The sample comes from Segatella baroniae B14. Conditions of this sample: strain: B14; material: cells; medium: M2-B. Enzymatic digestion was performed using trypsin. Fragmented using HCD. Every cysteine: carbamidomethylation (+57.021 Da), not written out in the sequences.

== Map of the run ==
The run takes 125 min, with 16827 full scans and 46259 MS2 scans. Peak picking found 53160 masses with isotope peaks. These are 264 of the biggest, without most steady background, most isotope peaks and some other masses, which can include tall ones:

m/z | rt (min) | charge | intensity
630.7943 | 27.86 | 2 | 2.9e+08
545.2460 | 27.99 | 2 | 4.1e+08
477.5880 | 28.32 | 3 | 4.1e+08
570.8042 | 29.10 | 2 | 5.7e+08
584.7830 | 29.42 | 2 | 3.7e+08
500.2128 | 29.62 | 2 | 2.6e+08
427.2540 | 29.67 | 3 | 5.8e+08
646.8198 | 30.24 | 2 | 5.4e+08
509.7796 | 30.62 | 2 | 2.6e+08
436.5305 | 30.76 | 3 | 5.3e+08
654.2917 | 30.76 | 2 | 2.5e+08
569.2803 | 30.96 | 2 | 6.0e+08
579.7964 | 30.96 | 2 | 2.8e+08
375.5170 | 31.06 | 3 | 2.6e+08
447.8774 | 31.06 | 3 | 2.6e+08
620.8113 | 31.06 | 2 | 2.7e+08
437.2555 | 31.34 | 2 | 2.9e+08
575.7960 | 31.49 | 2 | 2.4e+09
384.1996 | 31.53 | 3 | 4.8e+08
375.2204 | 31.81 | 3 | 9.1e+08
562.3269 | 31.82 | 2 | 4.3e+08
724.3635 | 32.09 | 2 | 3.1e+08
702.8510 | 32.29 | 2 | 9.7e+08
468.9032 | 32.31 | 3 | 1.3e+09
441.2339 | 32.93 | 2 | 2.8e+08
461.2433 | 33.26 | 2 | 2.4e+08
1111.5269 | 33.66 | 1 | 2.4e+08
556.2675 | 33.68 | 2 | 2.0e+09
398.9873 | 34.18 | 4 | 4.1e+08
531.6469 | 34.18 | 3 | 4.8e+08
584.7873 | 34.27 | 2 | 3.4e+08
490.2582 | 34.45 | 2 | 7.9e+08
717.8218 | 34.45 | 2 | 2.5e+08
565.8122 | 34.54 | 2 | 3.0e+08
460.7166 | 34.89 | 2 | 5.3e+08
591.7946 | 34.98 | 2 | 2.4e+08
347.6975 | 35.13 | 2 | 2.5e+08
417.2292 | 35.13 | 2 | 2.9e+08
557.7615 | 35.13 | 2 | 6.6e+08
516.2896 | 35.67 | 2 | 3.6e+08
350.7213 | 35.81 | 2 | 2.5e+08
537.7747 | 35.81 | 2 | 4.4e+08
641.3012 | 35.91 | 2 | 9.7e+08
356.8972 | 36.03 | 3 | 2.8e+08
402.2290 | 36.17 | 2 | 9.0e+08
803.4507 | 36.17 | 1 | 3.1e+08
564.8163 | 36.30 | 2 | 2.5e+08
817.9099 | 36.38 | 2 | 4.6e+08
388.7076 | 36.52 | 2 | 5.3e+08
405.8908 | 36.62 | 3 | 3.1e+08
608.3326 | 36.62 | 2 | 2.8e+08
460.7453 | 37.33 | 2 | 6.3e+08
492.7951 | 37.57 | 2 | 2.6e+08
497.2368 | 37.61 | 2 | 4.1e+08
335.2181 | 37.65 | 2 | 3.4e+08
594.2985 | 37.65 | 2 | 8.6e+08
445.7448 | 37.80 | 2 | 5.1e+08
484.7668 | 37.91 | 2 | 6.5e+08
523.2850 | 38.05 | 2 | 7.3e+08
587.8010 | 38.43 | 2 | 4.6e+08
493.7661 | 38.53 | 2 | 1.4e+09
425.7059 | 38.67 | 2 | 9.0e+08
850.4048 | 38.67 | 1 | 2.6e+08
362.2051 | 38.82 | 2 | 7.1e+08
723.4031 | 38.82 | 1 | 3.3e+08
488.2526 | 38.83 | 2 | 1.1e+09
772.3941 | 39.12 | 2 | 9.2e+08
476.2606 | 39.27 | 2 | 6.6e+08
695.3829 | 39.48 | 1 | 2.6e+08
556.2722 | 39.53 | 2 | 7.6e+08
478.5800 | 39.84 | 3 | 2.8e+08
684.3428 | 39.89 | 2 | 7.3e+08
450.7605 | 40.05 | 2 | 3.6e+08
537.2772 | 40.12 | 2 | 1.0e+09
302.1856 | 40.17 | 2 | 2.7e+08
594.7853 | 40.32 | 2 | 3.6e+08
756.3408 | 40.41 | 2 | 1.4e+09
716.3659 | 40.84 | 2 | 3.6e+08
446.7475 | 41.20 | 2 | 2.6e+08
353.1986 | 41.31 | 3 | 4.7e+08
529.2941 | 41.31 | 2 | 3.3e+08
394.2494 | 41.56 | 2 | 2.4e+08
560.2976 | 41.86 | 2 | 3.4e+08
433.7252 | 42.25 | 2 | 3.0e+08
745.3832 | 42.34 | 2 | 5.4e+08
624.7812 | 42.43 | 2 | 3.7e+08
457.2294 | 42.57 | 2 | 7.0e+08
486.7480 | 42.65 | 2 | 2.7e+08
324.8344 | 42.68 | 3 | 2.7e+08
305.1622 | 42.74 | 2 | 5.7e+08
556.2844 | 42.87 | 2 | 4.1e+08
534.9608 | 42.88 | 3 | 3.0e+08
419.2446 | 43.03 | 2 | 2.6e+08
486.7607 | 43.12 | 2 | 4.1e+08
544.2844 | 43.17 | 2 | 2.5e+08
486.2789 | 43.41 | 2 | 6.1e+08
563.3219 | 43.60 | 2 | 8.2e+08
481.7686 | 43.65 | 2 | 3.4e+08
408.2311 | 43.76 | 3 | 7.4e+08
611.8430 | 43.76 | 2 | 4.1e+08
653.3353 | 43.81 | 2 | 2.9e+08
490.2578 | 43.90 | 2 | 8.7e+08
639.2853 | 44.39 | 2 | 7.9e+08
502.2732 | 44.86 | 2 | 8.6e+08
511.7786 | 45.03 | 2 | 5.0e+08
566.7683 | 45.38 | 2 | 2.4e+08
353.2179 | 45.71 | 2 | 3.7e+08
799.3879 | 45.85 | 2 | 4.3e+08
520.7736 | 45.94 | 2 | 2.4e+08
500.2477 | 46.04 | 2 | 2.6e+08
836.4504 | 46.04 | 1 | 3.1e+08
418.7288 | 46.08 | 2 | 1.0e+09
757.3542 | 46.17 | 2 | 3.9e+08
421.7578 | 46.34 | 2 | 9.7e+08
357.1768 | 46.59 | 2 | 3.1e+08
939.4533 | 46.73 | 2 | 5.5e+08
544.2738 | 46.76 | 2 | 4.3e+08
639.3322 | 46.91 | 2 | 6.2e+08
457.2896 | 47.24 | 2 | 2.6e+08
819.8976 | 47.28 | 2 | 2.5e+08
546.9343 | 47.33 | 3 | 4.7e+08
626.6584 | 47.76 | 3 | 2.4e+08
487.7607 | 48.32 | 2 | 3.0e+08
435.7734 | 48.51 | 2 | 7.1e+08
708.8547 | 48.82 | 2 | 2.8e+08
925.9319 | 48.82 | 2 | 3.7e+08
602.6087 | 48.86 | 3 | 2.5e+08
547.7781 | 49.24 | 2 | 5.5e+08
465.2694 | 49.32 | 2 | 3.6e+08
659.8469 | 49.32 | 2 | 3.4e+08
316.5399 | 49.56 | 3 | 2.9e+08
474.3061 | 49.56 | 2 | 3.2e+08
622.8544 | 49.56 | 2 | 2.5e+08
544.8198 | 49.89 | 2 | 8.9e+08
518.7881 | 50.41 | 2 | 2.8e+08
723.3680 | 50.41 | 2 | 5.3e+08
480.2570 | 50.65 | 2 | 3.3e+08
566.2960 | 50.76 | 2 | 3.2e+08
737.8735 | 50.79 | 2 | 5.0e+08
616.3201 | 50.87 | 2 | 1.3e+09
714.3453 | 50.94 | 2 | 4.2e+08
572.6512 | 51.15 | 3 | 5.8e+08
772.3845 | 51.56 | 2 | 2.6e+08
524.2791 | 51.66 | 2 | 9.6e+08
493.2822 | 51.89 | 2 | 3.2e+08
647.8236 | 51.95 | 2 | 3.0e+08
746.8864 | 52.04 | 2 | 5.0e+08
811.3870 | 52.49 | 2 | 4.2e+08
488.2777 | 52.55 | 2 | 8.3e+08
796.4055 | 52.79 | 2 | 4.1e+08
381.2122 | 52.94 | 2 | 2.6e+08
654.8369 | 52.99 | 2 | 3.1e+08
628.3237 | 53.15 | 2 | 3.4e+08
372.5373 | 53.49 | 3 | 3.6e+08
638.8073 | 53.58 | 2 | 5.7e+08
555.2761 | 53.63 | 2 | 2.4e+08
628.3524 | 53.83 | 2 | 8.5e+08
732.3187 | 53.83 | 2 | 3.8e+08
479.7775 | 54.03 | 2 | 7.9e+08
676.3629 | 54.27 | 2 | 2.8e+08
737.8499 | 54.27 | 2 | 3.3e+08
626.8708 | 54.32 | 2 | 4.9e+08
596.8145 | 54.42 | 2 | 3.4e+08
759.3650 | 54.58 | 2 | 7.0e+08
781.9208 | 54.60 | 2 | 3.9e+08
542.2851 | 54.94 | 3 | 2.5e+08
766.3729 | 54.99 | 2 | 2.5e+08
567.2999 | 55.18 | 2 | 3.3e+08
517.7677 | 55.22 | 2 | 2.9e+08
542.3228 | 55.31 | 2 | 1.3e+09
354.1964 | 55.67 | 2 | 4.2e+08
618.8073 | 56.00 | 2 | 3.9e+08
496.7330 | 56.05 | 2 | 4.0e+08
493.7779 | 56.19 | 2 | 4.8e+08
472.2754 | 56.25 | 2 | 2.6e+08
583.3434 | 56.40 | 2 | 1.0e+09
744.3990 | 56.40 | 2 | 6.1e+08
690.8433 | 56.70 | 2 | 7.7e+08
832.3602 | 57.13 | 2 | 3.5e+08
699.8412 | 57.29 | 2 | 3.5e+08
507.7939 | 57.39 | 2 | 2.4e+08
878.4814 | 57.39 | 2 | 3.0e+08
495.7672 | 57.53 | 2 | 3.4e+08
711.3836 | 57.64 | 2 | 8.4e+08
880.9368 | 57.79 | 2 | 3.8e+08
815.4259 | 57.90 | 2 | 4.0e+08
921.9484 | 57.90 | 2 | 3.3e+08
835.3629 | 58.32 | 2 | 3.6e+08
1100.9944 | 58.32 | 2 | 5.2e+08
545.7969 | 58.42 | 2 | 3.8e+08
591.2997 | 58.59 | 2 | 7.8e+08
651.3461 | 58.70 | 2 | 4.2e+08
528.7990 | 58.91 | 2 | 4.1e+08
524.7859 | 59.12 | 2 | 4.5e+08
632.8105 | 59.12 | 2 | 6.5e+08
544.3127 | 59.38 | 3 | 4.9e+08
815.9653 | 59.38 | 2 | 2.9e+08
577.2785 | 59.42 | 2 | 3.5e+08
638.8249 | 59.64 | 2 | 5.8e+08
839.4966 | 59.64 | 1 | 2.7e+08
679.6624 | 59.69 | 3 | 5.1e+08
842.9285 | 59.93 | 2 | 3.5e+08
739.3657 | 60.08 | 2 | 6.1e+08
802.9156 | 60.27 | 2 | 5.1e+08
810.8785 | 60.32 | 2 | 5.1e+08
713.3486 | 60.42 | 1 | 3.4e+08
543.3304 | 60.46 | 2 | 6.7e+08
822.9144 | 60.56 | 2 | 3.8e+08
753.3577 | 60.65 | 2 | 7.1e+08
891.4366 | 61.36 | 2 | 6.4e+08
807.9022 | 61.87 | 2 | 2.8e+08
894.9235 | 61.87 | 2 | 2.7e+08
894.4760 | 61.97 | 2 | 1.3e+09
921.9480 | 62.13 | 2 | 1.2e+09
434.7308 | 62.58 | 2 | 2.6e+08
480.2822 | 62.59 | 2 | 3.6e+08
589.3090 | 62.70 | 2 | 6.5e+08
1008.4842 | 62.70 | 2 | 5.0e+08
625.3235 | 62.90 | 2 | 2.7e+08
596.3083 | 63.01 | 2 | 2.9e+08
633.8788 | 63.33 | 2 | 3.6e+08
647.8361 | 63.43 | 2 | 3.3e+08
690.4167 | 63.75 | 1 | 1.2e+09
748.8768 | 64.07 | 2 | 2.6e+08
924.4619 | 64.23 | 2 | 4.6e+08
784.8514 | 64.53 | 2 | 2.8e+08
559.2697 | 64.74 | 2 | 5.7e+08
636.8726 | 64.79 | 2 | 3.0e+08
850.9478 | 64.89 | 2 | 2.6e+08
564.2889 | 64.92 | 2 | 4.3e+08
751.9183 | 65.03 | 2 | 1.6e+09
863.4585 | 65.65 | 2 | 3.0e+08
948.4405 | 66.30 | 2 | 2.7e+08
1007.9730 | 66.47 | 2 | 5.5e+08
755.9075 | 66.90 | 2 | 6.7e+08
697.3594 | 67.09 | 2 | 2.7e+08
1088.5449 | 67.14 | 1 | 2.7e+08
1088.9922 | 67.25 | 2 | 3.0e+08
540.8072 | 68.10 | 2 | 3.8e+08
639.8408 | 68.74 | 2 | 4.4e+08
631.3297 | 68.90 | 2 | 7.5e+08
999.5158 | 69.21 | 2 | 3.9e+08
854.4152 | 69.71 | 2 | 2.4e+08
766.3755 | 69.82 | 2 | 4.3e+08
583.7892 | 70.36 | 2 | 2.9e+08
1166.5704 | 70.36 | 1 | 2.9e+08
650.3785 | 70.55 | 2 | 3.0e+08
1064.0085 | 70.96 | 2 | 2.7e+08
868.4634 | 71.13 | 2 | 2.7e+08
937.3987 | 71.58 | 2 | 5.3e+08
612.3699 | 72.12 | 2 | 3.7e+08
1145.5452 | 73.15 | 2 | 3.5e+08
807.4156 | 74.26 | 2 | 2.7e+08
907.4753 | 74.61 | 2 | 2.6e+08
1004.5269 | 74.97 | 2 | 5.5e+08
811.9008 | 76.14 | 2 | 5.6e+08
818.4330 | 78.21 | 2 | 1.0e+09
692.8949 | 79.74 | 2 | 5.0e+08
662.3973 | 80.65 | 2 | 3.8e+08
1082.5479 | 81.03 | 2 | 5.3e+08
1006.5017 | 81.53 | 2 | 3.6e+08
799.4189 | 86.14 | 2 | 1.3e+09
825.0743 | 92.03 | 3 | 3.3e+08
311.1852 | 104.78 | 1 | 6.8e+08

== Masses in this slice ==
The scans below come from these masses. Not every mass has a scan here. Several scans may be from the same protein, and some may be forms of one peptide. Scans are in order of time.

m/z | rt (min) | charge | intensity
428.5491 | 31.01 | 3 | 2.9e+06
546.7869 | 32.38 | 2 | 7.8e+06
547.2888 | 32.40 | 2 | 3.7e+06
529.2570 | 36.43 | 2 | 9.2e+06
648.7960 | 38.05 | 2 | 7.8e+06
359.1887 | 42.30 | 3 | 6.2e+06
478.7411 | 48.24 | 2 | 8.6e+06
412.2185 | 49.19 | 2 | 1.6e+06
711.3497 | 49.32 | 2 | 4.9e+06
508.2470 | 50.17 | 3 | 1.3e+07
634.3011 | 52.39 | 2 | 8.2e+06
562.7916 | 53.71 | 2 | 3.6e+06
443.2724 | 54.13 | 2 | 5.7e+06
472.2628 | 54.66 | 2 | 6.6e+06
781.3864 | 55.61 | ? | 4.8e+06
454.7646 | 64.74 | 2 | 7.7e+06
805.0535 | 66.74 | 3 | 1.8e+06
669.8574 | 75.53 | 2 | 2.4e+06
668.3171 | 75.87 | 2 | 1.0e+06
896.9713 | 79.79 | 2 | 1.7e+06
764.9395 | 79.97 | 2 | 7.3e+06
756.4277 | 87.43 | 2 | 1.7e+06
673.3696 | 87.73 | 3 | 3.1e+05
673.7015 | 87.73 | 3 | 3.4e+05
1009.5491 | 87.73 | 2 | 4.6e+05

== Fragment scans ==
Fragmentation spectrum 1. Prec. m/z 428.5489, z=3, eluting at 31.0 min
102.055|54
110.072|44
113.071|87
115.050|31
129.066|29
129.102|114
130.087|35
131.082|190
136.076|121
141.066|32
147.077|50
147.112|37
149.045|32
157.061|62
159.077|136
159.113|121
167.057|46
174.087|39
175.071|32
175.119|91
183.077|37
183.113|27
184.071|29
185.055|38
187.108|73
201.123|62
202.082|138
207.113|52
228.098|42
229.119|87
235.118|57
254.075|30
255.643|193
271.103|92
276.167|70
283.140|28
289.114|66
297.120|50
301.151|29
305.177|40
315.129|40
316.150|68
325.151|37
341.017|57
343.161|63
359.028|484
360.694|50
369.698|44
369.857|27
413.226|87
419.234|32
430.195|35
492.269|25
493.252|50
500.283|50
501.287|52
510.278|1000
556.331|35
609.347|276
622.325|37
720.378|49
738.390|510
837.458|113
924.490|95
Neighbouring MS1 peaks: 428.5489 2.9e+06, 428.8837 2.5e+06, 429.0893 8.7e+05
Peptide: ASSNSVEVPHTR, probability 0.99
From: Putative outer membrane protein, OMP85 family (PBR_2140, D8DWS2, Segatella baroniae)
Fragment matches: Imm-E = 102.06, Imm-H = 110.07, a2 = 131.08, b2-H2O = 141.07, internal-SS-CO = 147.08, internal-SS-H2O = 157.06, b2 = 159.08, internal-SV-CO = 159.11, internal-SN-CO = 174.09, internal-SS = 175.07, y1 = 175.12, internal-SN-H2O = 184.07, internal-SV = 187.11, internal-VE-CO = 201.12, internal-SN = 202.08, b3-H2O = 228.10, internal-VE = 229.12, internal-PH = 235.12, y4(2+) = 255.64, internal-SSN-H2O = 271.10, y2 = 276.17, internal-NSV-H2O = 283.14, internal-SSN = 289.11, internal-NSV = 301.15, y5(2+) = 305.18, internal-SVE = 316.15, y6-H2O(2+) = 360.69, y6(2+) = 369.70, y3 = 413.23, y7(2+) = 419.23, internal-NSVE = 430.20, y4-H2O = 492.27, y4-NH3 = 493.25, y4 = 510.28, y5 = 609.35, y6-H2O = 720.38, y6 = 738.39, y7 = 837.46, y8 = 924.49

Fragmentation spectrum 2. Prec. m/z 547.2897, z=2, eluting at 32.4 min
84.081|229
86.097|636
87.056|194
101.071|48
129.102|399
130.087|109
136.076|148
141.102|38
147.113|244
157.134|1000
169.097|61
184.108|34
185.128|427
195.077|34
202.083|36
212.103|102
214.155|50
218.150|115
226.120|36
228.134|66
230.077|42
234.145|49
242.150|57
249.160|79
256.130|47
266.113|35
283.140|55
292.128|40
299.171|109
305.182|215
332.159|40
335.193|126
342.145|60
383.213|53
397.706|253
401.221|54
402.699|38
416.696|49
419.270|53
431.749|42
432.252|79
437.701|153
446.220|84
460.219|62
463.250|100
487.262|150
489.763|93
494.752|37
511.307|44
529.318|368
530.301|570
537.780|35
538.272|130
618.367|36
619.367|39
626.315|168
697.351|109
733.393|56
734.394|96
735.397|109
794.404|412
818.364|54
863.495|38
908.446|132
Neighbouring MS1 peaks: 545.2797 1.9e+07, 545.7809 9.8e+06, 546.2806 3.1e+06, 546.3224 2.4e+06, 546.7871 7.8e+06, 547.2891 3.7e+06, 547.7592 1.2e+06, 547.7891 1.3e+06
Peptide: AINPAYQTSK as its M+1 isotope, probability 0.99
From: Putative outer membrane protein, OMP85 family (PBR_2140, D8DWS2, Segatella baroniae)
Fragment matches: Imm-K-NH3 = 84.08, Imm-L/I = 86.10, Imm-N = 87.06, Imm-Q = 101.07, y1-H2O = 129.10, y1-NH3 = 130.09, Imm-Y = 136.08, internal-PA-CO = 141.10, y1 = 147.11, a2 = 157.13, internal-PA = 169.10, internal-NP-CO = 184.11, b2 = 185.13, internal-NP = 212.10, internal-IN = 228.13, y2 = 234.15, internal-NPA = 283.14, internal-YQ = 292.13, b3 = 299.17, internal-PAY = 332.16, y3 = 335.19, y7(2+) = 397.71, y4-NH3 = 446.22, internal-PAYQ = 460.22, y4 = 463.25, precursor-H2O(2+) = 537.78, precursor-NH3(2+) = 538.27, y5 = 626.32, y6 = 697.35, y7 = 794.40, y8 = 908.45

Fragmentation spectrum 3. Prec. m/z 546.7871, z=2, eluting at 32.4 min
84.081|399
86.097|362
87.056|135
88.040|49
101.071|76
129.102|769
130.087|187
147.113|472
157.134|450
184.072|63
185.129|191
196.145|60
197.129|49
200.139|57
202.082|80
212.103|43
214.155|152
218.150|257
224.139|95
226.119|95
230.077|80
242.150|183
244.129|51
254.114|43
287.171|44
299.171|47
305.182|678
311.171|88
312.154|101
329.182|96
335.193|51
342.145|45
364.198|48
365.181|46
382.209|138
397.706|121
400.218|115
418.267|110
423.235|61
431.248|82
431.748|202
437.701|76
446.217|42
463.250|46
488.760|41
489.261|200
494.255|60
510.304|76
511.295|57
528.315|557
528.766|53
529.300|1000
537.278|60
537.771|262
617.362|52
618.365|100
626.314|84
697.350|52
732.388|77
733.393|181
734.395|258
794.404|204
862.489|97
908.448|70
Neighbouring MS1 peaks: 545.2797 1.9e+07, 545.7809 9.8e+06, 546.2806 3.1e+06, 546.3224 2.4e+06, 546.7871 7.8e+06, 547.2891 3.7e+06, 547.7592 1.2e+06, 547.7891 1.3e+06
Peptide: AINPAYQTSK, probability 0.99
From: Putative outer membrane protein, OMP85 family (PBR_2140, D8DWS2, Segatella baroniae)
Fragment matches: Imm-K-NH3 = 84.08, Imm-L/I = 86.10, Imm-N = 87.06, Imm-Q = 101.07, y1-H2O = 129.10, y1-NH3 = 130.09, y1 = 147.11, a2 = 157.13, b2 = 185.13, b3 = 299.17, y3 = 335.19, y7(2+) = 397.71, y4 = 463.25, y5 = 626.31, y6 = 697.35, y7 = 794.40, y8 = 908.45

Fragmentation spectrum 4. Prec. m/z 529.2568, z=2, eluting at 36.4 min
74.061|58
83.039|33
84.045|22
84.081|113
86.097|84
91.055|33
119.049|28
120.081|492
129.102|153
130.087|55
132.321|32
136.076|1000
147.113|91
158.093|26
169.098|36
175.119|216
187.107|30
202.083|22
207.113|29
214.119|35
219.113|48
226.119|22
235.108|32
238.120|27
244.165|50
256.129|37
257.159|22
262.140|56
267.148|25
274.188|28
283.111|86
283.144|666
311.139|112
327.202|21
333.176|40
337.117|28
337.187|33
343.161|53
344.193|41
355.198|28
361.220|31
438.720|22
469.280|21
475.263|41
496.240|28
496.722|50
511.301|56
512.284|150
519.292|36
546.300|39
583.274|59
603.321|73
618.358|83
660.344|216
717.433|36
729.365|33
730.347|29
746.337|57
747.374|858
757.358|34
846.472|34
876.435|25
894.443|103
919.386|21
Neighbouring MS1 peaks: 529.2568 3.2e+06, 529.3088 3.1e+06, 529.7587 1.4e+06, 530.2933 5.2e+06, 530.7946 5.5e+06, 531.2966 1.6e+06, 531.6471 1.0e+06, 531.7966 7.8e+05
Peptide: YFSGGANSVR, probability 0.99
From: Putative outer membrane protein, OMP85 family (PBR_2140, D8DWS2, Segatella baroniae)
Fragment matches: Imm-F = 120.08, Imm-Y = 136.08, y1-NH3 = 158.09, internal-SV-H2O = 169.10, y1 = 175.12, internal-SV = 187.11, internal-NS = 202.08, internal-FS-CO = 207.11, internal-FS = 235.11, y2-NH3 = 257.16, y2 = 274.19, a2 = 283.14, b2 = 311.14, y3-NH3 = 344.19, y3 = 361.22, y9-H2O(2+) = 438.72, y4 = 475.26, y5 = 546.30, y6 = 603.32, y7 = 660.34, y8-H2O = 729.37, y8-NH3 = 730.35, y8 = 747.37, y9-H2O = 876.44, y9 = 894.44

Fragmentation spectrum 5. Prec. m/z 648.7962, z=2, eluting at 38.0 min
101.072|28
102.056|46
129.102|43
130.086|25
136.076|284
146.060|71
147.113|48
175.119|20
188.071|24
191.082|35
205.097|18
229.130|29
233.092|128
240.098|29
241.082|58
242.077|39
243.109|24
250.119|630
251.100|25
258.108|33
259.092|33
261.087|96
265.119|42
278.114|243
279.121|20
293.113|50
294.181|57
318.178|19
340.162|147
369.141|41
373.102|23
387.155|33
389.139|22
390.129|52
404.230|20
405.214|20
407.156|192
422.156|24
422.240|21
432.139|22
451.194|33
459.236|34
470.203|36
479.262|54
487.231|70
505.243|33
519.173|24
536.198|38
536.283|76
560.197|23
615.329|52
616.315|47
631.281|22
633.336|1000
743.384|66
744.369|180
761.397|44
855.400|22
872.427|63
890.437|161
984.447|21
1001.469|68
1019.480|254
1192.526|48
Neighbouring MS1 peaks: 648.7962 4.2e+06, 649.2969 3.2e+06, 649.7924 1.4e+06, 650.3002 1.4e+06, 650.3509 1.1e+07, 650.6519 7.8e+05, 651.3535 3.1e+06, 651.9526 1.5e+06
Peptide: NYEEQPGGQFK, probability 0.99
From: Putative outer membrane protein, OMP85 family (PBR_2140, D8DWS2, Segatella baroniae)
Fragment matches: Imm-Q = 101.07, Imm-E = 102.06, y1-H2O = 129.10, y1-NH3 = 130.09, Imm-Y = 136.08, y1 = 147.11, internal-EQ-H2O = 240.10, internal-EE-H2O = 241.08, internal-GGQ = 243.11, a2 = 250.12, internal-EQ = 258.11, internal-EE = 259.09, b2-NH3 = 261.09, internal-YE-CO = 265.12, b2 = 278.11, internal-YE = 293.11, y2 = 294.18, internal-QPGG = 340.16, b3-NH3 = 390.13, y3-H2O = 404.23, y3-NH3 = 405.21, b3 = 407.16, internal-YEE = 422.16, y3 = 422.24, y4 = 479.26, internal-PGGQF = 487.23, b4-NH3 = 519.17, b4 = 536.20, y5 = 536.28, y6-NH3 = 616.32, y6 = 633.34, y7-NH3 = 744.37, y7 = 761.40, y8-H2O = 872.43, y8 = 890.44, y9-H2O = 1001.47, y9 = 1019.48

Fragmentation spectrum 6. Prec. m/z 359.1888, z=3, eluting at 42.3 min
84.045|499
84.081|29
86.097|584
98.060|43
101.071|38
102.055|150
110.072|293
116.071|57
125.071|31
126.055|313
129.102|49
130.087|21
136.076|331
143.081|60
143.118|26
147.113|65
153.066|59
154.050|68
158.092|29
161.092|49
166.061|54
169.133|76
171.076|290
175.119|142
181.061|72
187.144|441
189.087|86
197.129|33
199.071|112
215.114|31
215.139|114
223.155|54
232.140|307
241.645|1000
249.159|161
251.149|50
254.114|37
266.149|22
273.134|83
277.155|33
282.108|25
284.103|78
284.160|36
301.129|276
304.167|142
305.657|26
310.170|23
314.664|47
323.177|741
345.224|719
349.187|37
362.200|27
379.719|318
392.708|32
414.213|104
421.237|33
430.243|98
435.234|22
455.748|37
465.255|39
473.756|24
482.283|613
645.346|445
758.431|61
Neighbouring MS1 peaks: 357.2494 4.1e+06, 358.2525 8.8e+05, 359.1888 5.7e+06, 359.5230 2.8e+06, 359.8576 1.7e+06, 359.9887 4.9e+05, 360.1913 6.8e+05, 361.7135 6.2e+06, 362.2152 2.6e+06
Peptide: ESTLYHIGR, probability 0.99
From: DNA-binding response regulator RprY (rprY, D8DYP0, Segatella baroniae)
Fragment matches: Imm-E-H2O = 84.05, Imm-L/I = 86.10, a1 = 102.06, Imm-H = 110.07, Imm-Y = 136.08, y1-NH3 = 158.09, y1 = 175.12, internal-TL-CO = 187.14, a2 = 189.09, internal-TL-H2O = 197.13, b2-H2O = 199.07, y2-NH3 = 215.11, internal-TL = 215.14, internal-HI-CO = 223.16, y2 = 232.14, y4(2+) = 241.65, internal-LY-CO = 249.16, internal-HI = 251.15, internal-YH-CO = 273.13, internal-LY = 277.16, internal-YH = 301.13, y5-NH3(2+) = 314.66, y5(2+) = 323.18, y3 = 345.22, y6(2+) = 379.72, internal-LYH = 414.21, y7-H2O(2+) = 421.24, y7(2+) = 430.24, y4-NH3 = 465.26, y8(2+) = 473.76, y4 = 482.28, y5 = 645.35, y6 = 758.43

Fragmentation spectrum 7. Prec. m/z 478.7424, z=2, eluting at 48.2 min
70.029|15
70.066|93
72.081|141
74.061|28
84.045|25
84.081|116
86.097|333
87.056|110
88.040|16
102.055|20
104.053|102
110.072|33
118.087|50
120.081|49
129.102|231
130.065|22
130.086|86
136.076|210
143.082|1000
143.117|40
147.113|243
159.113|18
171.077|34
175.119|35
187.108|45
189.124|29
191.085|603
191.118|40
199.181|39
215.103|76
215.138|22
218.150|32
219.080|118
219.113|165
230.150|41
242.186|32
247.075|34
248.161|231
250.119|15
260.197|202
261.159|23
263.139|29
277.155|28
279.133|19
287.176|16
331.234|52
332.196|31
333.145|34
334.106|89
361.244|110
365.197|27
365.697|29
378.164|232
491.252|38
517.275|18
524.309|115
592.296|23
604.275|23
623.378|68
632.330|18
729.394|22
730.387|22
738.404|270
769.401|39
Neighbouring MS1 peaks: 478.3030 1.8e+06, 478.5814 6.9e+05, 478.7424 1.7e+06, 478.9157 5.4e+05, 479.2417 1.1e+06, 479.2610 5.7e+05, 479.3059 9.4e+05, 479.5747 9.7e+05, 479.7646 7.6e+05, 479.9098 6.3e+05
Peptide: SMDVYITK, probability 0.99
From: DNA-binding response regulator RprY (rprY, D8DYP0, Segatella baroniae)
Fragment matches: Imm-V = 72.08, Imm-T = 74.06, Imm-K-NH3 = 84.08, Imm-L/I = 86.10, Imm-D = 88.04, Imm-M = 104.05, y1-H2O = 129.10, y1-NH3 = 130.09, Imm-Y = 136.08, y1 = 147.11, internal-DV-CO = 187.11, a2 = 191.09, internal-DV = 215.10, internal-IT = 215.14, b2 = 219.08, y2-H2O = 230.15, internal-MD = 247.08, y2 = 248.16, internal-VY = 263.14, internal-YI = 277.16, b3 = 334.11, y3 = 361.24, internal-DVY = 378.16, internal-DVYI = 491.25, y4 = 524.31, y5 = 623.38, y6 = 738.40

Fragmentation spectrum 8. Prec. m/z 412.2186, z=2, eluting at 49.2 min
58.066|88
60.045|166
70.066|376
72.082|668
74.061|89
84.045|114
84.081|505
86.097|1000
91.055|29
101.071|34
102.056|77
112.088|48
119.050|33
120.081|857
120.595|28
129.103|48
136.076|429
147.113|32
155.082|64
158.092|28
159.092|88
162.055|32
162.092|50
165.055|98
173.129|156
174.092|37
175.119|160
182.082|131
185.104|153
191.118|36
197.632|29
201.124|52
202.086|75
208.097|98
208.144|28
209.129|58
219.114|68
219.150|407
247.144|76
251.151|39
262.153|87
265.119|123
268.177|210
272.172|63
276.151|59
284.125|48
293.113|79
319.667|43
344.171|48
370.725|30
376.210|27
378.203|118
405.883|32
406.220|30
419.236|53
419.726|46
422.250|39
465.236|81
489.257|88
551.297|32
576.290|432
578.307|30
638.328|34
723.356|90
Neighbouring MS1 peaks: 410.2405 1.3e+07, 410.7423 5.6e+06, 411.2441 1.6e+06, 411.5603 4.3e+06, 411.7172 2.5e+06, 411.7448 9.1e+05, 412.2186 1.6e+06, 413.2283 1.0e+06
Peptide: VFSGAWR as its M+1 isotope, probability 0.65; else something unlisted, probability 0.35
From: Putative outer membrane protein, OMP85 family (PBR_2140, D8DWS2, Segatella baroniae), if the peptide is right
Fragment matches: Imm-S = 60.05, Imm-V = 72.08, Imm-R-NH3 = 112.09, Imm-F = 120.08, y1-NH3 = 158.09, Imm-W = 159.09, y1 = 175.12, a2 = 219.15, b2 = 247.14, y2-NH3 = 344.17, y4 = 489.26, y5 = 576.29, y6 = 723.36

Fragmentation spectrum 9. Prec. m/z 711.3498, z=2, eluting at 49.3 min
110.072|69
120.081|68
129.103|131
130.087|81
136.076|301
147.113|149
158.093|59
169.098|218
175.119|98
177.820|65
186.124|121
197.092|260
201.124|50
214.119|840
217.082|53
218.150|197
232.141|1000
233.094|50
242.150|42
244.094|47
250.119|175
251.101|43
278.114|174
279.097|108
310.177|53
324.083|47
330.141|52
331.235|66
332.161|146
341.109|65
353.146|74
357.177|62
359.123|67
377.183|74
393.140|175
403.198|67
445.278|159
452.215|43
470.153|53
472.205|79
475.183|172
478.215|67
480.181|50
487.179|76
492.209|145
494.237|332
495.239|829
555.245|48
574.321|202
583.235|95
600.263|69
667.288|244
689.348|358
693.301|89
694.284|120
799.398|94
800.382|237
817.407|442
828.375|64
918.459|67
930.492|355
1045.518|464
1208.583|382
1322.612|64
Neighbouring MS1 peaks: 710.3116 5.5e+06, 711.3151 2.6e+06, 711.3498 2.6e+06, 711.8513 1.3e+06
Peptide: VNYDIQDENIAK, probability 0.99
From: Putative outer membrane protein, OMP85 family (PBR_2140, D8DWS2, Segatella baroniae)
Fragment matches: y1-H2O = 129.10, y1-NH3 = 130.09, Imm-Y = 136.08, y1 = 147.11, a2 = 186.12, b2-NH3 = 197.09, y2-NH3 = 201.12, b2 = 214.12, y2 = 218.15, internal-IQ = 242.15, internal-QD = 244.09, internal-NY-CO = 250.12, internal-YD-CO = 251.10, internal-NY = 278.11, internal-YD = 279.10, y3 = 331.24, internal-DEN-H2O = 341.11, internal-DIQ = 357.18, internal-DEN = 359.12, b3 = 377.18, internal-NYD = 393.14, y4 = 445.28, internal-DIQD = 472.21, b4-NH3 = 475.18, internal-QDEN = 487.18, b4 = 492.21, y5 = 574.32, y6 = 689.35, y7-H2O = 799.40, y7-NH3 = 800.38, y7 = 817.41, y8 = 930.49, y9 = 1045.52, y10 = 1208.58

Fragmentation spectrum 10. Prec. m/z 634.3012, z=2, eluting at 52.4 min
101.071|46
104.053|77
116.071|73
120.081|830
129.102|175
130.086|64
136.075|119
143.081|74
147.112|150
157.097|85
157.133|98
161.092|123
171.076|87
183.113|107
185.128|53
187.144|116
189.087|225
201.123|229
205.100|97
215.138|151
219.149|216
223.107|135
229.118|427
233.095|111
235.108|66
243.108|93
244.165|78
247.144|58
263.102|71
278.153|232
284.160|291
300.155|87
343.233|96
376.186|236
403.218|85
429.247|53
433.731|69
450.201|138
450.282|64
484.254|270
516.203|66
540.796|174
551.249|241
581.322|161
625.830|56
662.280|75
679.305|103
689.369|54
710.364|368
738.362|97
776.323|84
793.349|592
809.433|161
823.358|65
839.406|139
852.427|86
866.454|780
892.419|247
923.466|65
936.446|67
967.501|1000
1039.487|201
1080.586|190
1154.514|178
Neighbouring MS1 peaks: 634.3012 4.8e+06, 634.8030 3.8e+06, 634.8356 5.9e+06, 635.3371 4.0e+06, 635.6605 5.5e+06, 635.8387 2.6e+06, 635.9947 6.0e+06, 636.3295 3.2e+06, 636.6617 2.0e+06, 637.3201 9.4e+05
Peptide: IDFVNQTGDMK, probability 0.99
From: Putative outer membrane protein, OMP85 family (PBR_2140, D8DWS2, Segatella baroniae)
Fragment matches: Imm-Q = 101.07, Imm-M = 104.05, Imm-F = 120.08, y1-H2O = 129.10, y1-NH3 = 130.09, y1 = 147.11, a2 = 201.12, b2 = 229.12, y2 = 278.15, b3 = 376.19, y4 = 450.20, y5 = 551.25, y6-NH3 = 662.28, y6 = 679.31, y7-NH3 = 776.32, y7 = 793.35, y8 = 892.42, y9 = 1039.49, y10 = 1154.51
Looks chimeric with: STITGVEMFRK (2+), giving b2 = 189.09, b4 = 403.22, y3 = 450.28, y4 = 581.32, y5 = 710.36, y6 = 809.43, y7 = 866.45, y8 = 967.50, y9 = 1080.59

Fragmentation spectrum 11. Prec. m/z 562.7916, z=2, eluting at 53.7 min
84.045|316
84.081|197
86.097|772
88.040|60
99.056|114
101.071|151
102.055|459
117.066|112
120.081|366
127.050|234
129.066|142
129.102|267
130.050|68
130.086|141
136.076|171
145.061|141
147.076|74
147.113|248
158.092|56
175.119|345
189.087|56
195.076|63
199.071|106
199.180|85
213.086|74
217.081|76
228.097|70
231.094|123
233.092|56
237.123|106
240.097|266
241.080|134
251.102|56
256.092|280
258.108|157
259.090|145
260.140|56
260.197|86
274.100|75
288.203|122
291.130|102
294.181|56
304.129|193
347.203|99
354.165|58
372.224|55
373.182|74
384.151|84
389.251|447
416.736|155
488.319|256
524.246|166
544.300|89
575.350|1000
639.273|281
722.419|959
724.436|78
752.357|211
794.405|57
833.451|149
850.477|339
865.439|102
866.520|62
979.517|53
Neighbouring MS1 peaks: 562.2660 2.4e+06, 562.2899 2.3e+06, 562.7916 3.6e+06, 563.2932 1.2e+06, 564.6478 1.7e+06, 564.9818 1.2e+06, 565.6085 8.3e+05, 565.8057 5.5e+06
Peptide: GSEQFSVTLR as its M+1 isotope, probability 0.99
From: Putative outer membrane protein, OMP85 family (PBR_2140, D8DWS2, Segatella baroniae)
Fragment matches: Imm-E-H2O = 84.05, Imm-L/I = 86.10, Imm-Q = 101.07, Imm-E = 102.06, a2 = 117.07, Imm-F = 120.08, b2-H2O = 127.05, b2 = 145.06, y1-NH3 = 158.09, y1 = 175.12, internal-SE-CO = 189.09, internal-SE-H2O = 199.07, internal-SE = 217.08, internal-EQ-H2O = 240.10, b3-H2O = 256.09, internal-EQ = 258.11, b3 = 274.10, y2 = 288.20, y3-NH3 = 372.22, b4-H2O = 384.15, y3 = 389.25, y7-H2O(2+) = 416.74, y4 = 488.32, y5 = 575.35, y6 = 722.42, y7-NH3 = 833.45, y7 = 850.48, y8 = 979.52

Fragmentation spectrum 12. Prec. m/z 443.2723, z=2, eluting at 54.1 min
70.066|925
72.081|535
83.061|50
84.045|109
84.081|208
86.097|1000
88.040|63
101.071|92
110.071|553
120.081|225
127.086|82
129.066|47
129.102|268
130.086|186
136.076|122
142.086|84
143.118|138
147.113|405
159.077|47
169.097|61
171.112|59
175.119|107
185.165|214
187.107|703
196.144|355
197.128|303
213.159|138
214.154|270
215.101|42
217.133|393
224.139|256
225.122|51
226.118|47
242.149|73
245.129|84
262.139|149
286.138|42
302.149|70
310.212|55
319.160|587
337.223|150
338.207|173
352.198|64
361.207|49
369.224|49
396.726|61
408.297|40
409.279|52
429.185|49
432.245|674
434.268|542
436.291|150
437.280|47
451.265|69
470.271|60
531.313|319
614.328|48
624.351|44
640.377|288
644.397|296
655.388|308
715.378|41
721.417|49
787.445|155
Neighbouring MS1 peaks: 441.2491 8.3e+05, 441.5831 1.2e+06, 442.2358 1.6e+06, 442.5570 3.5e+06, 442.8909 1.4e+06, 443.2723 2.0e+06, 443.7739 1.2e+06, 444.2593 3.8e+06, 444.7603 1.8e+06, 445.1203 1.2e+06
Peptide: QLLVIGDK, probability 0.99
From: DNA-binding response regulator RprY (rprY, D8DYP0, Segatella baroniae)
Fragment matches: Imm-V = 72.08, Imm-Q-NH3 = 84.05, Imm-K-NH3 = 84.08, Imm-L/I = 86.10, Imm-D = 88.04, a1 = 101.07, y1-H2O = 129.10, y1-NH3 = 130.09, internal-IG-CO = 143.12, y1 = 147.11, internal-IG = 171.11, internal-LV-CO = 185.17, internal-LV = 213.16, a2 = 214.15, b2-H2O = 224.14, b2-NH3 = 225.12, b2 = 242.15, y2 = 262.14, internal-IGD = 286.14, y3 = 319.16, b3-H2O = 337.22, b3-NH3 = 338.21, y4 = 432.25, precursor-H2O(2+) = 434.27, b4-H2O = 436.29, y5 = 531.31, y6 = 644.40, b7-H2O = 721.42

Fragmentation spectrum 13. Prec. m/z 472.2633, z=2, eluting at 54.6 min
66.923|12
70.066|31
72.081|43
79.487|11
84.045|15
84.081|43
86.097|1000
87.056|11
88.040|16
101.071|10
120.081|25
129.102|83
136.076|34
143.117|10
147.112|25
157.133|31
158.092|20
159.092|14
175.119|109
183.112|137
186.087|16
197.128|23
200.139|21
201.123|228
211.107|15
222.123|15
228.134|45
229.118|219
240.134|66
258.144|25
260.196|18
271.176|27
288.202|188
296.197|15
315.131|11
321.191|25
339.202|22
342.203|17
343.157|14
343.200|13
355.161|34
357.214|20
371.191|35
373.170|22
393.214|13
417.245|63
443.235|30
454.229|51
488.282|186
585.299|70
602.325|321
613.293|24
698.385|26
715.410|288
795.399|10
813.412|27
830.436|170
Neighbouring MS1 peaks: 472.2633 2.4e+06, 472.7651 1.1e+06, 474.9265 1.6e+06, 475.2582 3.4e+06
Peptide: LDLNAELR, probability 0.99
From: Putative outer membrane protein, OMP85 family (PBR_2140, D8DWS2, Segatella baroniae)
Fragment matches: Imm-E-H2O = 84.05, Imm-L/I = 86.10, Imm-N = 87.06, Imm-D = 88.04, y1-NH3 = 158.09, y1 = 175.12, internal-NA = 186.09, internal-LN-CO = 200.14, a2 = 201.12, b2-H2O = 211.11, internal-LN = 228.13, b2 = 229.12, y2-NH3 = 271.18, y2 = 288.20, internal-NAE = 315.13, b3 = 342.20, y3 = 417.25, y4 = 488.28, y5-NH3 = 585.30, y5 = 602.33, y6-NH3 = 698.39, y6 = 715.41, y7-NH3 = 813.41, y7 = 830.44

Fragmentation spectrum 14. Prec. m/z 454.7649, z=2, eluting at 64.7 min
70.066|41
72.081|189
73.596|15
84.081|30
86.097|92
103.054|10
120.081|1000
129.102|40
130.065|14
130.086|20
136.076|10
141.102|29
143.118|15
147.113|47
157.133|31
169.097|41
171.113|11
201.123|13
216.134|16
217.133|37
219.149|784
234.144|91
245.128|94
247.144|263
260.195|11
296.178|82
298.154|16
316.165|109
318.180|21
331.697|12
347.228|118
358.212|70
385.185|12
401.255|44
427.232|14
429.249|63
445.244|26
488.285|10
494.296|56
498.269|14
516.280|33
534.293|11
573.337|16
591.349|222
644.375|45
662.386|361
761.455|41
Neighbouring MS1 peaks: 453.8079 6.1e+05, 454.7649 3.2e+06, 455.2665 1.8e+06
Peptide: FVAPFLSK, probability 0.99
From: Putative outer membrane protein, OMP85 family (PBR_2140, D8DWS2, Segatella baroniae)
Fragment matches: Imm-P = 70.07, Imm-V = 72.08, Imm-K-NH3 = 84.08, Imm-L/I = 86.10, Imm-F = 120.08, y1-H2O = 129.10, y1-NH3 = 130.09, internal-AP-CO = 141.10, internal-VA-CO = 143.12, y1 = 147.11, internal-AP = 169.10, internal-VA = 171.11, internal-LS = 201.12, y2-H2O = 216.13, internal-PF-CO = 217.13, a2 = 219.15, y2 = 234.14, internal-PF = 245.13, b2 = 247.14, y5(2+) = 296.18, internal-APF = 316.17, b3 = 318.18, y6(2+) = 331.70, y3 = 347.23, internal-PFL = 358.21, internal-APFL = 429.25, internal-PFLS = 445.24, y4 = 494.30, y5-H2O = 573.34, y5 = 591.35, y6-H2O = 644.38, y6 = 662.39, y7 = 761.46

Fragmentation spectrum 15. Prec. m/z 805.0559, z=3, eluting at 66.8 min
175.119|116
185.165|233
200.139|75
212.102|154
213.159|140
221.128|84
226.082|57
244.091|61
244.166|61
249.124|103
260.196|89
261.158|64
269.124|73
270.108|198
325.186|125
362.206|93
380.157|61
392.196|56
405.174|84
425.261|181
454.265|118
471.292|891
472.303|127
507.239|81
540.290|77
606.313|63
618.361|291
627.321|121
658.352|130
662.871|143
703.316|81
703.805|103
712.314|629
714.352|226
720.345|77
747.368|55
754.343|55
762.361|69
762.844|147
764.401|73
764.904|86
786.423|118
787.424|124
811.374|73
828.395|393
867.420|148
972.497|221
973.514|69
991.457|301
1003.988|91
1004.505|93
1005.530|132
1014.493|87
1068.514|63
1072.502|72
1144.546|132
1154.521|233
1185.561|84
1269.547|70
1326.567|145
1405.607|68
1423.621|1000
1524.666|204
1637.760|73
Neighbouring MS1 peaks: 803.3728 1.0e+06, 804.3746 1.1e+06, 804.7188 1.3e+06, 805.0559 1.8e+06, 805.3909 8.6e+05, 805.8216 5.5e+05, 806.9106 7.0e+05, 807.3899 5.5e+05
Peptide: VLENATFLTPGDYYNSSDLHR as its M+1 isotope, probability 0.95
From: Putative outer membrane protein, OMP85 family (PBR_2140, D8DWS2, Segatella baroniae)
Fragment matches: y1 = 175.12, a2 = 185.17, b2 = 213.16, internal-TF-CO = 221.13, internal-EN-H2O = 226.08, internal-EN = 244.09, internal-TF = 249.12, internal-FL = 261.16, internal-PGD = 270.11, internal-TFL = 362.21, y3 = 425.26, y4 = 540.29, y5 = 627.32, y12-NH3(2+) = 703.81, y12(2+) = 712.31, y6 = 714.35, y13(2+) = 762.84, y7-NH3 = 811.37, y7 = 828.40, b9-NH3 = 972.50, y8 = 991.46, y9 = 1154.52, y10 = 1269.55, y11 = 1326.57, y12-H2O = 1405.61, y12 = 1423.62, y13 = 1524.67, y14 = 1637.76

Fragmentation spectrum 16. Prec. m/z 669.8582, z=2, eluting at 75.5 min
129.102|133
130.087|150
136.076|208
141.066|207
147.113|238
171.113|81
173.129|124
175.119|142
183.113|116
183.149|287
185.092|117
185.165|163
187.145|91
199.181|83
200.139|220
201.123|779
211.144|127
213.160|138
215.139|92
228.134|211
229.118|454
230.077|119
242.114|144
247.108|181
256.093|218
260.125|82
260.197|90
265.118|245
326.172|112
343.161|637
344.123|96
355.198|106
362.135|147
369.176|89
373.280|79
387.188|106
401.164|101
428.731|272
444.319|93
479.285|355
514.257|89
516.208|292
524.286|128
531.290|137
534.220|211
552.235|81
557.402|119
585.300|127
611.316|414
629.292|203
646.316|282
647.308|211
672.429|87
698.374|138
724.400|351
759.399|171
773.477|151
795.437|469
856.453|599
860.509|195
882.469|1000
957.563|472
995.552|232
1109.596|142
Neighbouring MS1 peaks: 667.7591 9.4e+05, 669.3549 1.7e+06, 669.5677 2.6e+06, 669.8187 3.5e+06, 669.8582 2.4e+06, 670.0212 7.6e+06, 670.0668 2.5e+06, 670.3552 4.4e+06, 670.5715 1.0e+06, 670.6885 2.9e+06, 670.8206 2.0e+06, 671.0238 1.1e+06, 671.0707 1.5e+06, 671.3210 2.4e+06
Peptide: DLNLSALSSYVR as its M+1 isotope, probability 0.99
From: Putative outer membrane protein, OMP85 family (PBR_2140, D8DWS2, Segatella baroniae)
Fragment matches: Imm-Y = 136.08, y1 = 175.12, a2 = 201.12, b2 = 229.12, b3 = 343.16, y4 = 524.29, y5 = 611.32, y6 = 724.40, y7 = 795.44, y8 = 882.47, y9 = 995.55, y10 = 1109.60

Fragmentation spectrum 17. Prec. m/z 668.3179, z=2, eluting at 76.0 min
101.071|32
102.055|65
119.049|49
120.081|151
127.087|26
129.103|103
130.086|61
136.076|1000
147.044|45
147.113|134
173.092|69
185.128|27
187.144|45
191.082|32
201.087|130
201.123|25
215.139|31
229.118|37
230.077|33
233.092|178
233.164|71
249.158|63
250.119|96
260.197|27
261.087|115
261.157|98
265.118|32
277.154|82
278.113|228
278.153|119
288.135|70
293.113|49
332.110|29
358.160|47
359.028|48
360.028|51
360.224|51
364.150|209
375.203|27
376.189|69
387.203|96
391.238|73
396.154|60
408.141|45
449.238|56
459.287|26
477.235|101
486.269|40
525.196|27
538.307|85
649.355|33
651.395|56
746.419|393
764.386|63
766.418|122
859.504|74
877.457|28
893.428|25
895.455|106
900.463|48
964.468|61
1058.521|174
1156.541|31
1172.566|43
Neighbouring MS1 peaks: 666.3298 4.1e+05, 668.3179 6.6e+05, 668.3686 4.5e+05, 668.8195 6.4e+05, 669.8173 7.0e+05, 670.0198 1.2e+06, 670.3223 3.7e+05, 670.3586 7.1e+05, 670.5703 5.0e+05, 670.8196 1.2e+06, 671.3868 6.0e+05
Peptide: YNYEDLFIMK, probability 0.99
From: Putative outer membrane protein, OMP85 family (PBR_2140, D8DWS2, Segatella baroniae)
Fragment matches: Imm-E = 102.06, Imm-F = 120.08, y1-H2O = 129.10, y1-NH3 = 130.09, Imm-Y = 136.08, y1 = 147.11, internal-DL-CO = 201.12, internal-DL = 229.12, internal-LF-CO = 233.16, a2 = 250.12, b2-NH3 = 261.09, internal-LF = 261.16, internal-YE-CO = 265.12, b2 = 278.11, y2 = 278.15, internal-YE = 293.11, internal-EDL = 358.16, y6-NH3(2+) = 375.20, internal-DLF = 376.19, y3 = 391.24, internal-YED = 408.14, y4 = 538.31, y5 = 651.40, y6 = 766.42, y7-H2O = 877.46, y7 = 895.46, y8 = 1058.52, y9 = 1172.57

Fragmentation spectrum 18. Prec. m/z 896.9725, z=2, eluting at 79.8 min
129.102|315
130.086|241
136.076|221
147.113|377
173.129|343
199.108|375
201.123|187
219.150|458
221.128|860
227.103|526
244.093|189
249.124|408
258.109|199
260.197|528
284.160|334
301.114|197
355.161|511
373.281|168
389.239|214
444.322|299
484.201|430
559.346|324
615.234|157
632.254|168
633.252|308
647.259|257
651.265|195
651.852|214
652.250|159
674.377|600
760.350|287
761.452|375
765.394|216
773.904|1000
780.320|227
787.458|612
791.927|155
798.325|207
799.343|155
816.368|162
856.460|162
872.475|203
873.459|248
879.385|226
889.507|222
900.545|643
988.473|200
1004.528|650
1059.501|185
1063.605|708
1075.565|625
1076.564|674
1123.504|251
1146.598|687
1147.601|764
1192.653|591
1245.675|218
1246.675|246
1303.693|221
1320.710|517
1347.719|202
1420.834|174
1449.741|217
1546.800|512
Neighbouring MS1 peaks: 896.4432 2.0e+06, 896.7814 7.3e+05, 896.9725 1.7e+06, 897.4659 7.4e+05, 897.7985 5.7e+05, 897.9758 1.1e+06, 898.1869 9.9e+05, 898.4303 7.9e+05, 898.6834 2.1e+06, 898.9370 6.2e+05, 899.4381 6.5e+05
Peptide: FVPEQEYLLDAVELK, probability 0.99
From: Putative outer membrane protein, OMP85 family (PBR_2140, D8DWS2, Segatella baroniae)
Fragment matches: y1-H2O = 129.10, y1-NH3 = 130.09, Imm-Y = 136.08, y1 = 147.11, a2 = 219.15, y2 = 260.20, internal-PEQ = 355.16, y3 = 389.24, internal-PEQE = 484.20, y5 = 559.35, y11-H2O(2+) = 651.85, y6 = 674.38, internal-PEQEYL = 760.35, y13-NH3(2+) = 765.39, y13(2+) = 773.90, y7 = 787.46, y8 = 900.55, b8-H2O = 988.47, y9 = 1063.61, y10 = 1192.65, y11-NH3 = 1303.69, y11 = 1320.71, y12 = 1449.74, y13 = 1546.80

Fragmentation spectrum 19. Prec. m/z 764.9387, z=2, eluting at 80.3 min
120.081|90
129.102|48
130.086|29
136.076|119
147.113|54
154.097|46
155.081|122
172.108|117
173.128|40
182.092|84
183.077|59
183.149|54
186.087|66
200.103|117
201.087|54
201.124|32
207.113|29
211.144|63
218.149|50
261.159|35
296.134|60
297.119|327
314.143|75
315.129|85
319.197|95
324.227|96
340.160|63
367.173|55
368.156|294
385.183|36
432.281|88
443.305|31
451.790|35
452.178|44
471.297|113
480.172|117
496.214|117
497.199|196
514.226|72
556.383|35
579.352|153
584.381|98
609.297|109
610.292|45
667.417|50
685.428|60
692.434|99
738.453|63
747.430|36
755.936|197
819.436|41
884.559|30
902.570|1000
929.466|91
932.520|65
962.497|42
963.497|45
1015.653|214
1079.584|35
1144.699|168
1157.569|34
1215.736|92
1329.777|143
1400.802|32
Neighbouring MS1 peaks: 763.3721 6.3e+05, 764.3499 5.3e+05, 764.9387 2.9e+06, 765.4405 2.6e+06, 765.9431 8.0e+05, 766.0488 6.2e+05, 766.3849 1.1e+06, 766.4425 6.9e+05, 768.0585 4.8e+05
Peptide: QANAEIPIIFLTAK, probability 0.99
From: DNA-binding response regulator RprY (rprY, D8DYP0, Segatella baroniae)
Fragment matches: Imm-F = 120.08, y1-H2O = 129.10, y1-NH3 = 130.09, y1 = 147.11, a2 = 172.11, b2-H2O = 182.09, b2-NH3 = 183.08, internal-IP-CO = 183.15, internal-AN = 186.09, b2 = 200.10, internal-AE = 201.09, y2-NH3 = 201.12, internal-IP = 211.14, y2 = 218.15, internal-IF = 261.16, b3-H2O = 296.13, b3-NH3 = 297.12, b3 = 314.14, internal-NAE = 315.13, y3 = 319.20, internal-IPI = 324.23, b4-H2O = 367.17, b4-NH3 = 368.16, b4 = 385.18, y4 = 432.28, y8(2+) = 451.79, internal-PIIF = 471.30, b5-H2O = 496.21, b5-NH3 = 497.20, b5 = 514.23, y5 = 579.35, internal-PIIFL = 584.38, b6-H2O = 609.30, internal-PIIFLT = 685.43, y6 = 692.43, precursor-H2O(2+) = 755.94, b8-H2O = 819.44, y8-H2O = 884.56, y8 = 902.57, b9-H2O = 932.52, y9 = 1015.65, b10-H2O = 1079.58, y10 = 1144.70, y11 = 1215.74, y12 = 1329.78, y13 = 1400.80

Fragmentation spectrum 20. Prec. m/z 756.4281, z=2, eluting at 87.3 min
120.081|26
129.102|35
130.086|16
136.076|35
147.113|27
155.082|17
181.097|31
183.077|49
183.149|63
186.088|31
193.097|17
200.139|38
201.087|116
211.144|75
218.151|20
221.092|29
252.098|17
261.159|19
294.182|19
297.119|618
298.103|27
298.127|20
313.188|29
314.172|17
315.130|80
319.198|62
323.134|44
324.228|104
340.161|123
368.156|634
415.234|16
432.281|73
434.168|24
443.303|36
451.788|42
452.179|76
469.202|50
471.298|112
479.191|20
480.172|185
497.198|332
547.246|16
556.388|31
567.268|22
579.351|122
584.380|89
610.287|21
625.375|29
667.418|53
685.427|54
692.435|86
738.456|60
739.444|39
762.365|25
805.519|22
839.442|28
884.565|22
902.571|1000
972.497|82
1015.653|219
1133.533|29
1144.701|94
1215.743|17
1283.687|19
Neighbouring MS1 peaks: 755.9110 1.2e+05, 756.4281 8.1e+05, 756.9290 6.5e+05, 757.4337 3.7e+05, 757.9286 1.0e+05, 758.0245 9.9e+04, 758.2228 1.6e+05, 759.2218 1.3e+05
Against scan 19, this peptide measures about 17.02 Da lighter. The peaks in common include that scan's y4, y5, y6, y8, y8(2+), y9, y10 and y11. Shifted by that mass: that scan's b2 to 183.08, b3 to 297.12, b4 to 368.16, b5 to 497.20.
Peptide: [-17.0265]-QANAEIPIIFLTAK, probability 0.99
From: DNA-binding response regulator RprY (rprY, D8DYP0, Segatella baroniae)
Fragment matches: Imm-F = 120.08, y1-H2O = 129.10, y1-NH3 = 130.09, y1 = 147.11, a2 = 155.08, b2 = 183.08, internal-IP-CO = 183.15, internal-AN = 186.09, y2-H2O = 200.14, internal-AE = 201.09, internal-IP = 211.14, y2 = 218.15, internal-IF = 261.16, b3 = 297.12, internal-AEI = 314.17, internal-NAE = 315.13, y3 = 319.20, internal-IPI = 324.23, a4 = 340.16, b4 = 368.16, y4 = 432.28, y8(2+) = 451.79, a5 = 469.20, internal-PIIF = 471.30, b5-H2O = 479.19, b5-NH3 = 480.17, b5 = 497.20, y5 = 579.35, internal-PIIFL = 584.38, b6 = 610.29, internal-PIIFLT = 685.43, y6 = 692.44, y7 = 805.52, y8-H2O = 884.57, y8 = 902.57, y9 = 1015.65, y10 = 1144.70, y11 = 1215.74

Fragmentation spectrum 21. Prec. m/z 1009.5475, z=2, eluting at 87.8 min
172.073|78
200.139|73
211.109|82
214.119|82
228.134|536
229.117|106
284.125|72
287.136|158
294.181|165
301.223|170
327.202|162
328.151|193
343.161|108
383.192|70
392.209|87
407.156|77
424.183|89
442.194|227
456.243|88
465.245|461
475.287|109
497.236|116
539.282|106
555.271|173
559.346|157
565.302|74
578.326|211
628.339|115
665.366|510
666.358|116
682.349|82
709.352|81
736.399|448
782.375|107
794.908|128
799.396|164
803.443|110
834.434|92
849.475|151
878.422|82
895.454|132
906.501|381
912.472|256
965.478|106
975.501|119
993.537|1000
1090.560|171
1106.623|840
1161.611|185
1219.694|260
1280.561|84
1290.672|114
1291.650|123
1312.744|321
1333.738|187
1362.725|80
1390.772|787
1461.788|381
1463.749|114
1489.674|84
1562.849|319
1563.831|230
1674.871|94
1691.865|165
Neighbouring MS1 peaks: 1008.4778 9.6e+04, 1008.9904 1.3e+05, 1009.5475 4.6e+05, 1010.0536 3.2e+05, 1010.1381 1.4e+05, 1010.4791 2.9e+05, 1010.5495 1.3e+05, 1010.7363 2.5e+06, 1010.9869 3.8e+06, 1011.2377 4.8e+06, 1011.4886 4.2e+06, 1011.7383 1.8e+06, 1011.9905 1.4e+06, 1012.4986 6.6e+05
Peptide: INVETAGNLLSGLASIGNFK, probability 0.99
From: Putative outer membrane protein, OMP85 family (PBR_2140, D8DWS2, Segatella baroniae)
Fragment matches: internal-GN = 172.07, a2 = 200.14, b2-NH3 = 211.11, internal-NV = 214.12, b2 = 228.13, internal-VE = 229.12, y2 = 294.18, b3 = 327.20, internal-NVE = 343.16, b4 = 456.24, y4 = 465.25, b5-H2O = 539.28, y5 = 578.33, b6 = 628.34, y6 = 665.37, y7 = 736.40, b8-NH3 = 782.38, b8 = 799.40, y8 = 849.48, b9-NH3 = 895.45, y9 = 906.50, b9 = 912.47, y10 = 993.54, y11 = 1106.62, y12 = 1219.69, y13 = 1333.74, y14 = 1390.77, y15 = 1461.79, y16 = 1562.85, y17-NH3 = 1674.87, y17 = 1691.87

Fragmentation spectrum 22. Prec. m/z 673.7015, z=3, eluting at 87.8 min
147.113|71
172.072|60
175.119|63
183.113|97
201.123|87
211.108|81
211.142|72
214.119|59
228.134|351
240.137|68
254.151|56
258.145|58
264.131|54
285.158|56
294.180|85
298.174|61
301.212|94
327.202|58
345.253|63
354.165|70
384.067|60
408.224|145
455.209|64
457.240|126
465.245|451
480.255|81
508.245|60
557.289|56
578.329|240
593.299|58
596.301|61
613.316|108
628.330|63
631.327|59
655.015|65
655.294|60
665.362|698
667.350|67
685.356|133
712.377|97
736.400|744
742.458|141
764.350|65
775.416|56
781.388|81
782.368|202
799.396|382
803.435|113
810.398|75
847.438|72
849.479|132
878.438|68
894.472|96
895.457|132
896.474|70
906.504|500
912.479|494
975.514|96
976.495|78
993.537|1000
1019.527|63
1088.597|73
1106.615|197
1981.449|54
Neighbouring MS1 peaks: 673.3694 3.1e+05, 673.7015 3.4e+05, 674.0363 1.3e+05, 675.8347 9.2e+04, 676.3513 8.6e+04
Peptide: INVETAGNLLSGLASIGNFK as its M+1 isotope, probability 0.99
From: Putative outer membrane protein, OMP85 family (PBR_2140, D8DWS2, Segatella baroniae)
Fragment matches: y1 = 147.11, internal-GN = 172.07, internal-LS-H2O = 183.11, internal-LS = 201.12, b2-NH3 = 211.11, internal-NV = 214.12, b2 = 228.13, internal-LSG-H2O = 240.14, internal-LSG = 258.15, internal-GNL = 285.16, y2 = 294.18, b3 = 327.20, y3 = 408.22, y4 = 465.25, b5 = 557.29, y5 = 578.33, b6 = 628.33, y6 = 665.36, b7 = 685.36, y7 = 736.40, b8-H2O = 781.39, b8-NH3 = 782.37, b8 = 799.40, y8 = 849.48, b9-H2O = 894.47, b9-NH3 = 895.46, y9 = 906.50, b9 = 912.48, y10 = 993.54, y11 = 1106.62

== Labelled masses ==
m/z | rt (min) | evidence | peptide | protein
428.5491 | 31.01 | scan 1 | ASSNSVEVPHTR | Putative outer membrane protein, OMP85 family (D8DWS2)
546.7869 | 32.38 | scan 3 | AINPAYQTSK | Putative outer membrane protein, OMP85 family (D8DWS2)
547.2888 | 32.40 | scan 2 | AINPAYQTSK as its M+1 isotope | Putative outer membrane protein, OMP85 family (D8DWS2)
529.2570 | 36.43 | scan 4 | YFSGGANSVR | Putative outer membrane protein, OMP85 family (D8DWS2)
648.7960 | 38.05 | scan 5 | NYEEQPGGQFK | Putative outer membrane protein, OMP85 family (D8DWS2)
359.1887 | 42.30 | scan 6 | ESTLYHIGR | rprY
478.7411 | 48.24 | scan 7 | SMDVYITK | rprY
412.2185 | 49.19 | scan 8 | VFSGAWR as its M+1 isotope (uncertain) | Putative outer membrane protein, OMP85 family (D8DWS2), if the peptide is right
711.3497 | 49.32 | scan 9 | VNYDIQDENIAK | Putative outer membrane protein, OMP85 family (D8DWS2)
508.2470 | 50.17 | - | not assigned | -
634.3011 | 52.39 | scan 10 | IDFVNQTGDMK | Putative outer membrane protein, OMP85 family (D8DWS2)
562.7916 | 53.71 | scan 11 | GSEQFSVTLR as its M+1 isotope | Putative outer membrane protein, OMP85 family (D8DWS2)
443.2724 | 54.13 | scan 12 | QLLVIGDK | rprY
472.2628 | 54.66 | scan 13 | LDLNAELR | Putative outer membrane protein, OMP85 family (D8DWS2)
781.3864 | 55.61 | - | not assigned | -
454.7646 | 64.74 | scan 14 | FVAPFLSK | Putative outer membrane protein, OMP85 family (D8DWS2)
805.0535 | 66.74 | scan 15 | VLENATFLTPGDYYNSSDLHR as its M+1 isotope | Putative outer membrane protein, OMP85 family (D8DWS2)
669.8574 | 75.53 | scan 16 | DLNLSALSSYVR as its M+1 isotope | Putative outer membrane protein, OMP85 family (D8DWS2)
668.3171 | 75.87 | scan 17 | YNYEDLFIMK | Putative outer membrane protein, OMP85 family (D8DWS2)
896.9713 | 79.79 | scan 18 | FVPEQEYLLDAVELK | Putative outer membrane protein, OMP85 family (D8DWS2)
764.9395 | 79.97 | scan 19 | QANAEIPIIFLTAK | rprY
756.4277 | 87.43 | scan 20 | [-17.0265]-QANAEIPIIFLTAK | rprY
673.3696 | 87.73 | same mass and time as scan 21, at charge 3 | INVETAGNLLSGLASIGNFK | Putative outer membrane protein, OMP85 family (D8DWS2)
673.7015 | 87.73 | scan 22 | INVETAGNLLSGLASIGNFK as its M+1 isotope | Putative outer membrane protein, OMP85 family (D8DWS2)
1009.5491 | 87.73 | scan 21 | INVETAGNLLSGLASIGNFK | Putative outer membrane protein, OMP85 family (D8DWS2)

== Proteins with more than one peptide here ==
- Scans 1, 2, 3, 4, 5, 9, 10, 11, 13, 14, 15, 16, 17, 18, 21 and 22: 14 peptides of Putative outer membrane protein, OMP85 family (PBR_2140, D8DWS2, Segatella baroniae). These scans cover residues 23-37, 42-53, 150-161, 232-243, 265-285, 355-364, 395-402, 483-492, 508-527, 587-596, 615-633, 656-666 and 699-708 of its 732 residues. Scan 8 may belong here too.
- Scans 6, 7, 12, 19 and 20: 4 peptides of DNA-binding response regulator RprY (rprY, D8DYP0, Segatella baroniae). These scans cover residues 72-85, 130-138, 146-153 and 196-203 of its 232 residues.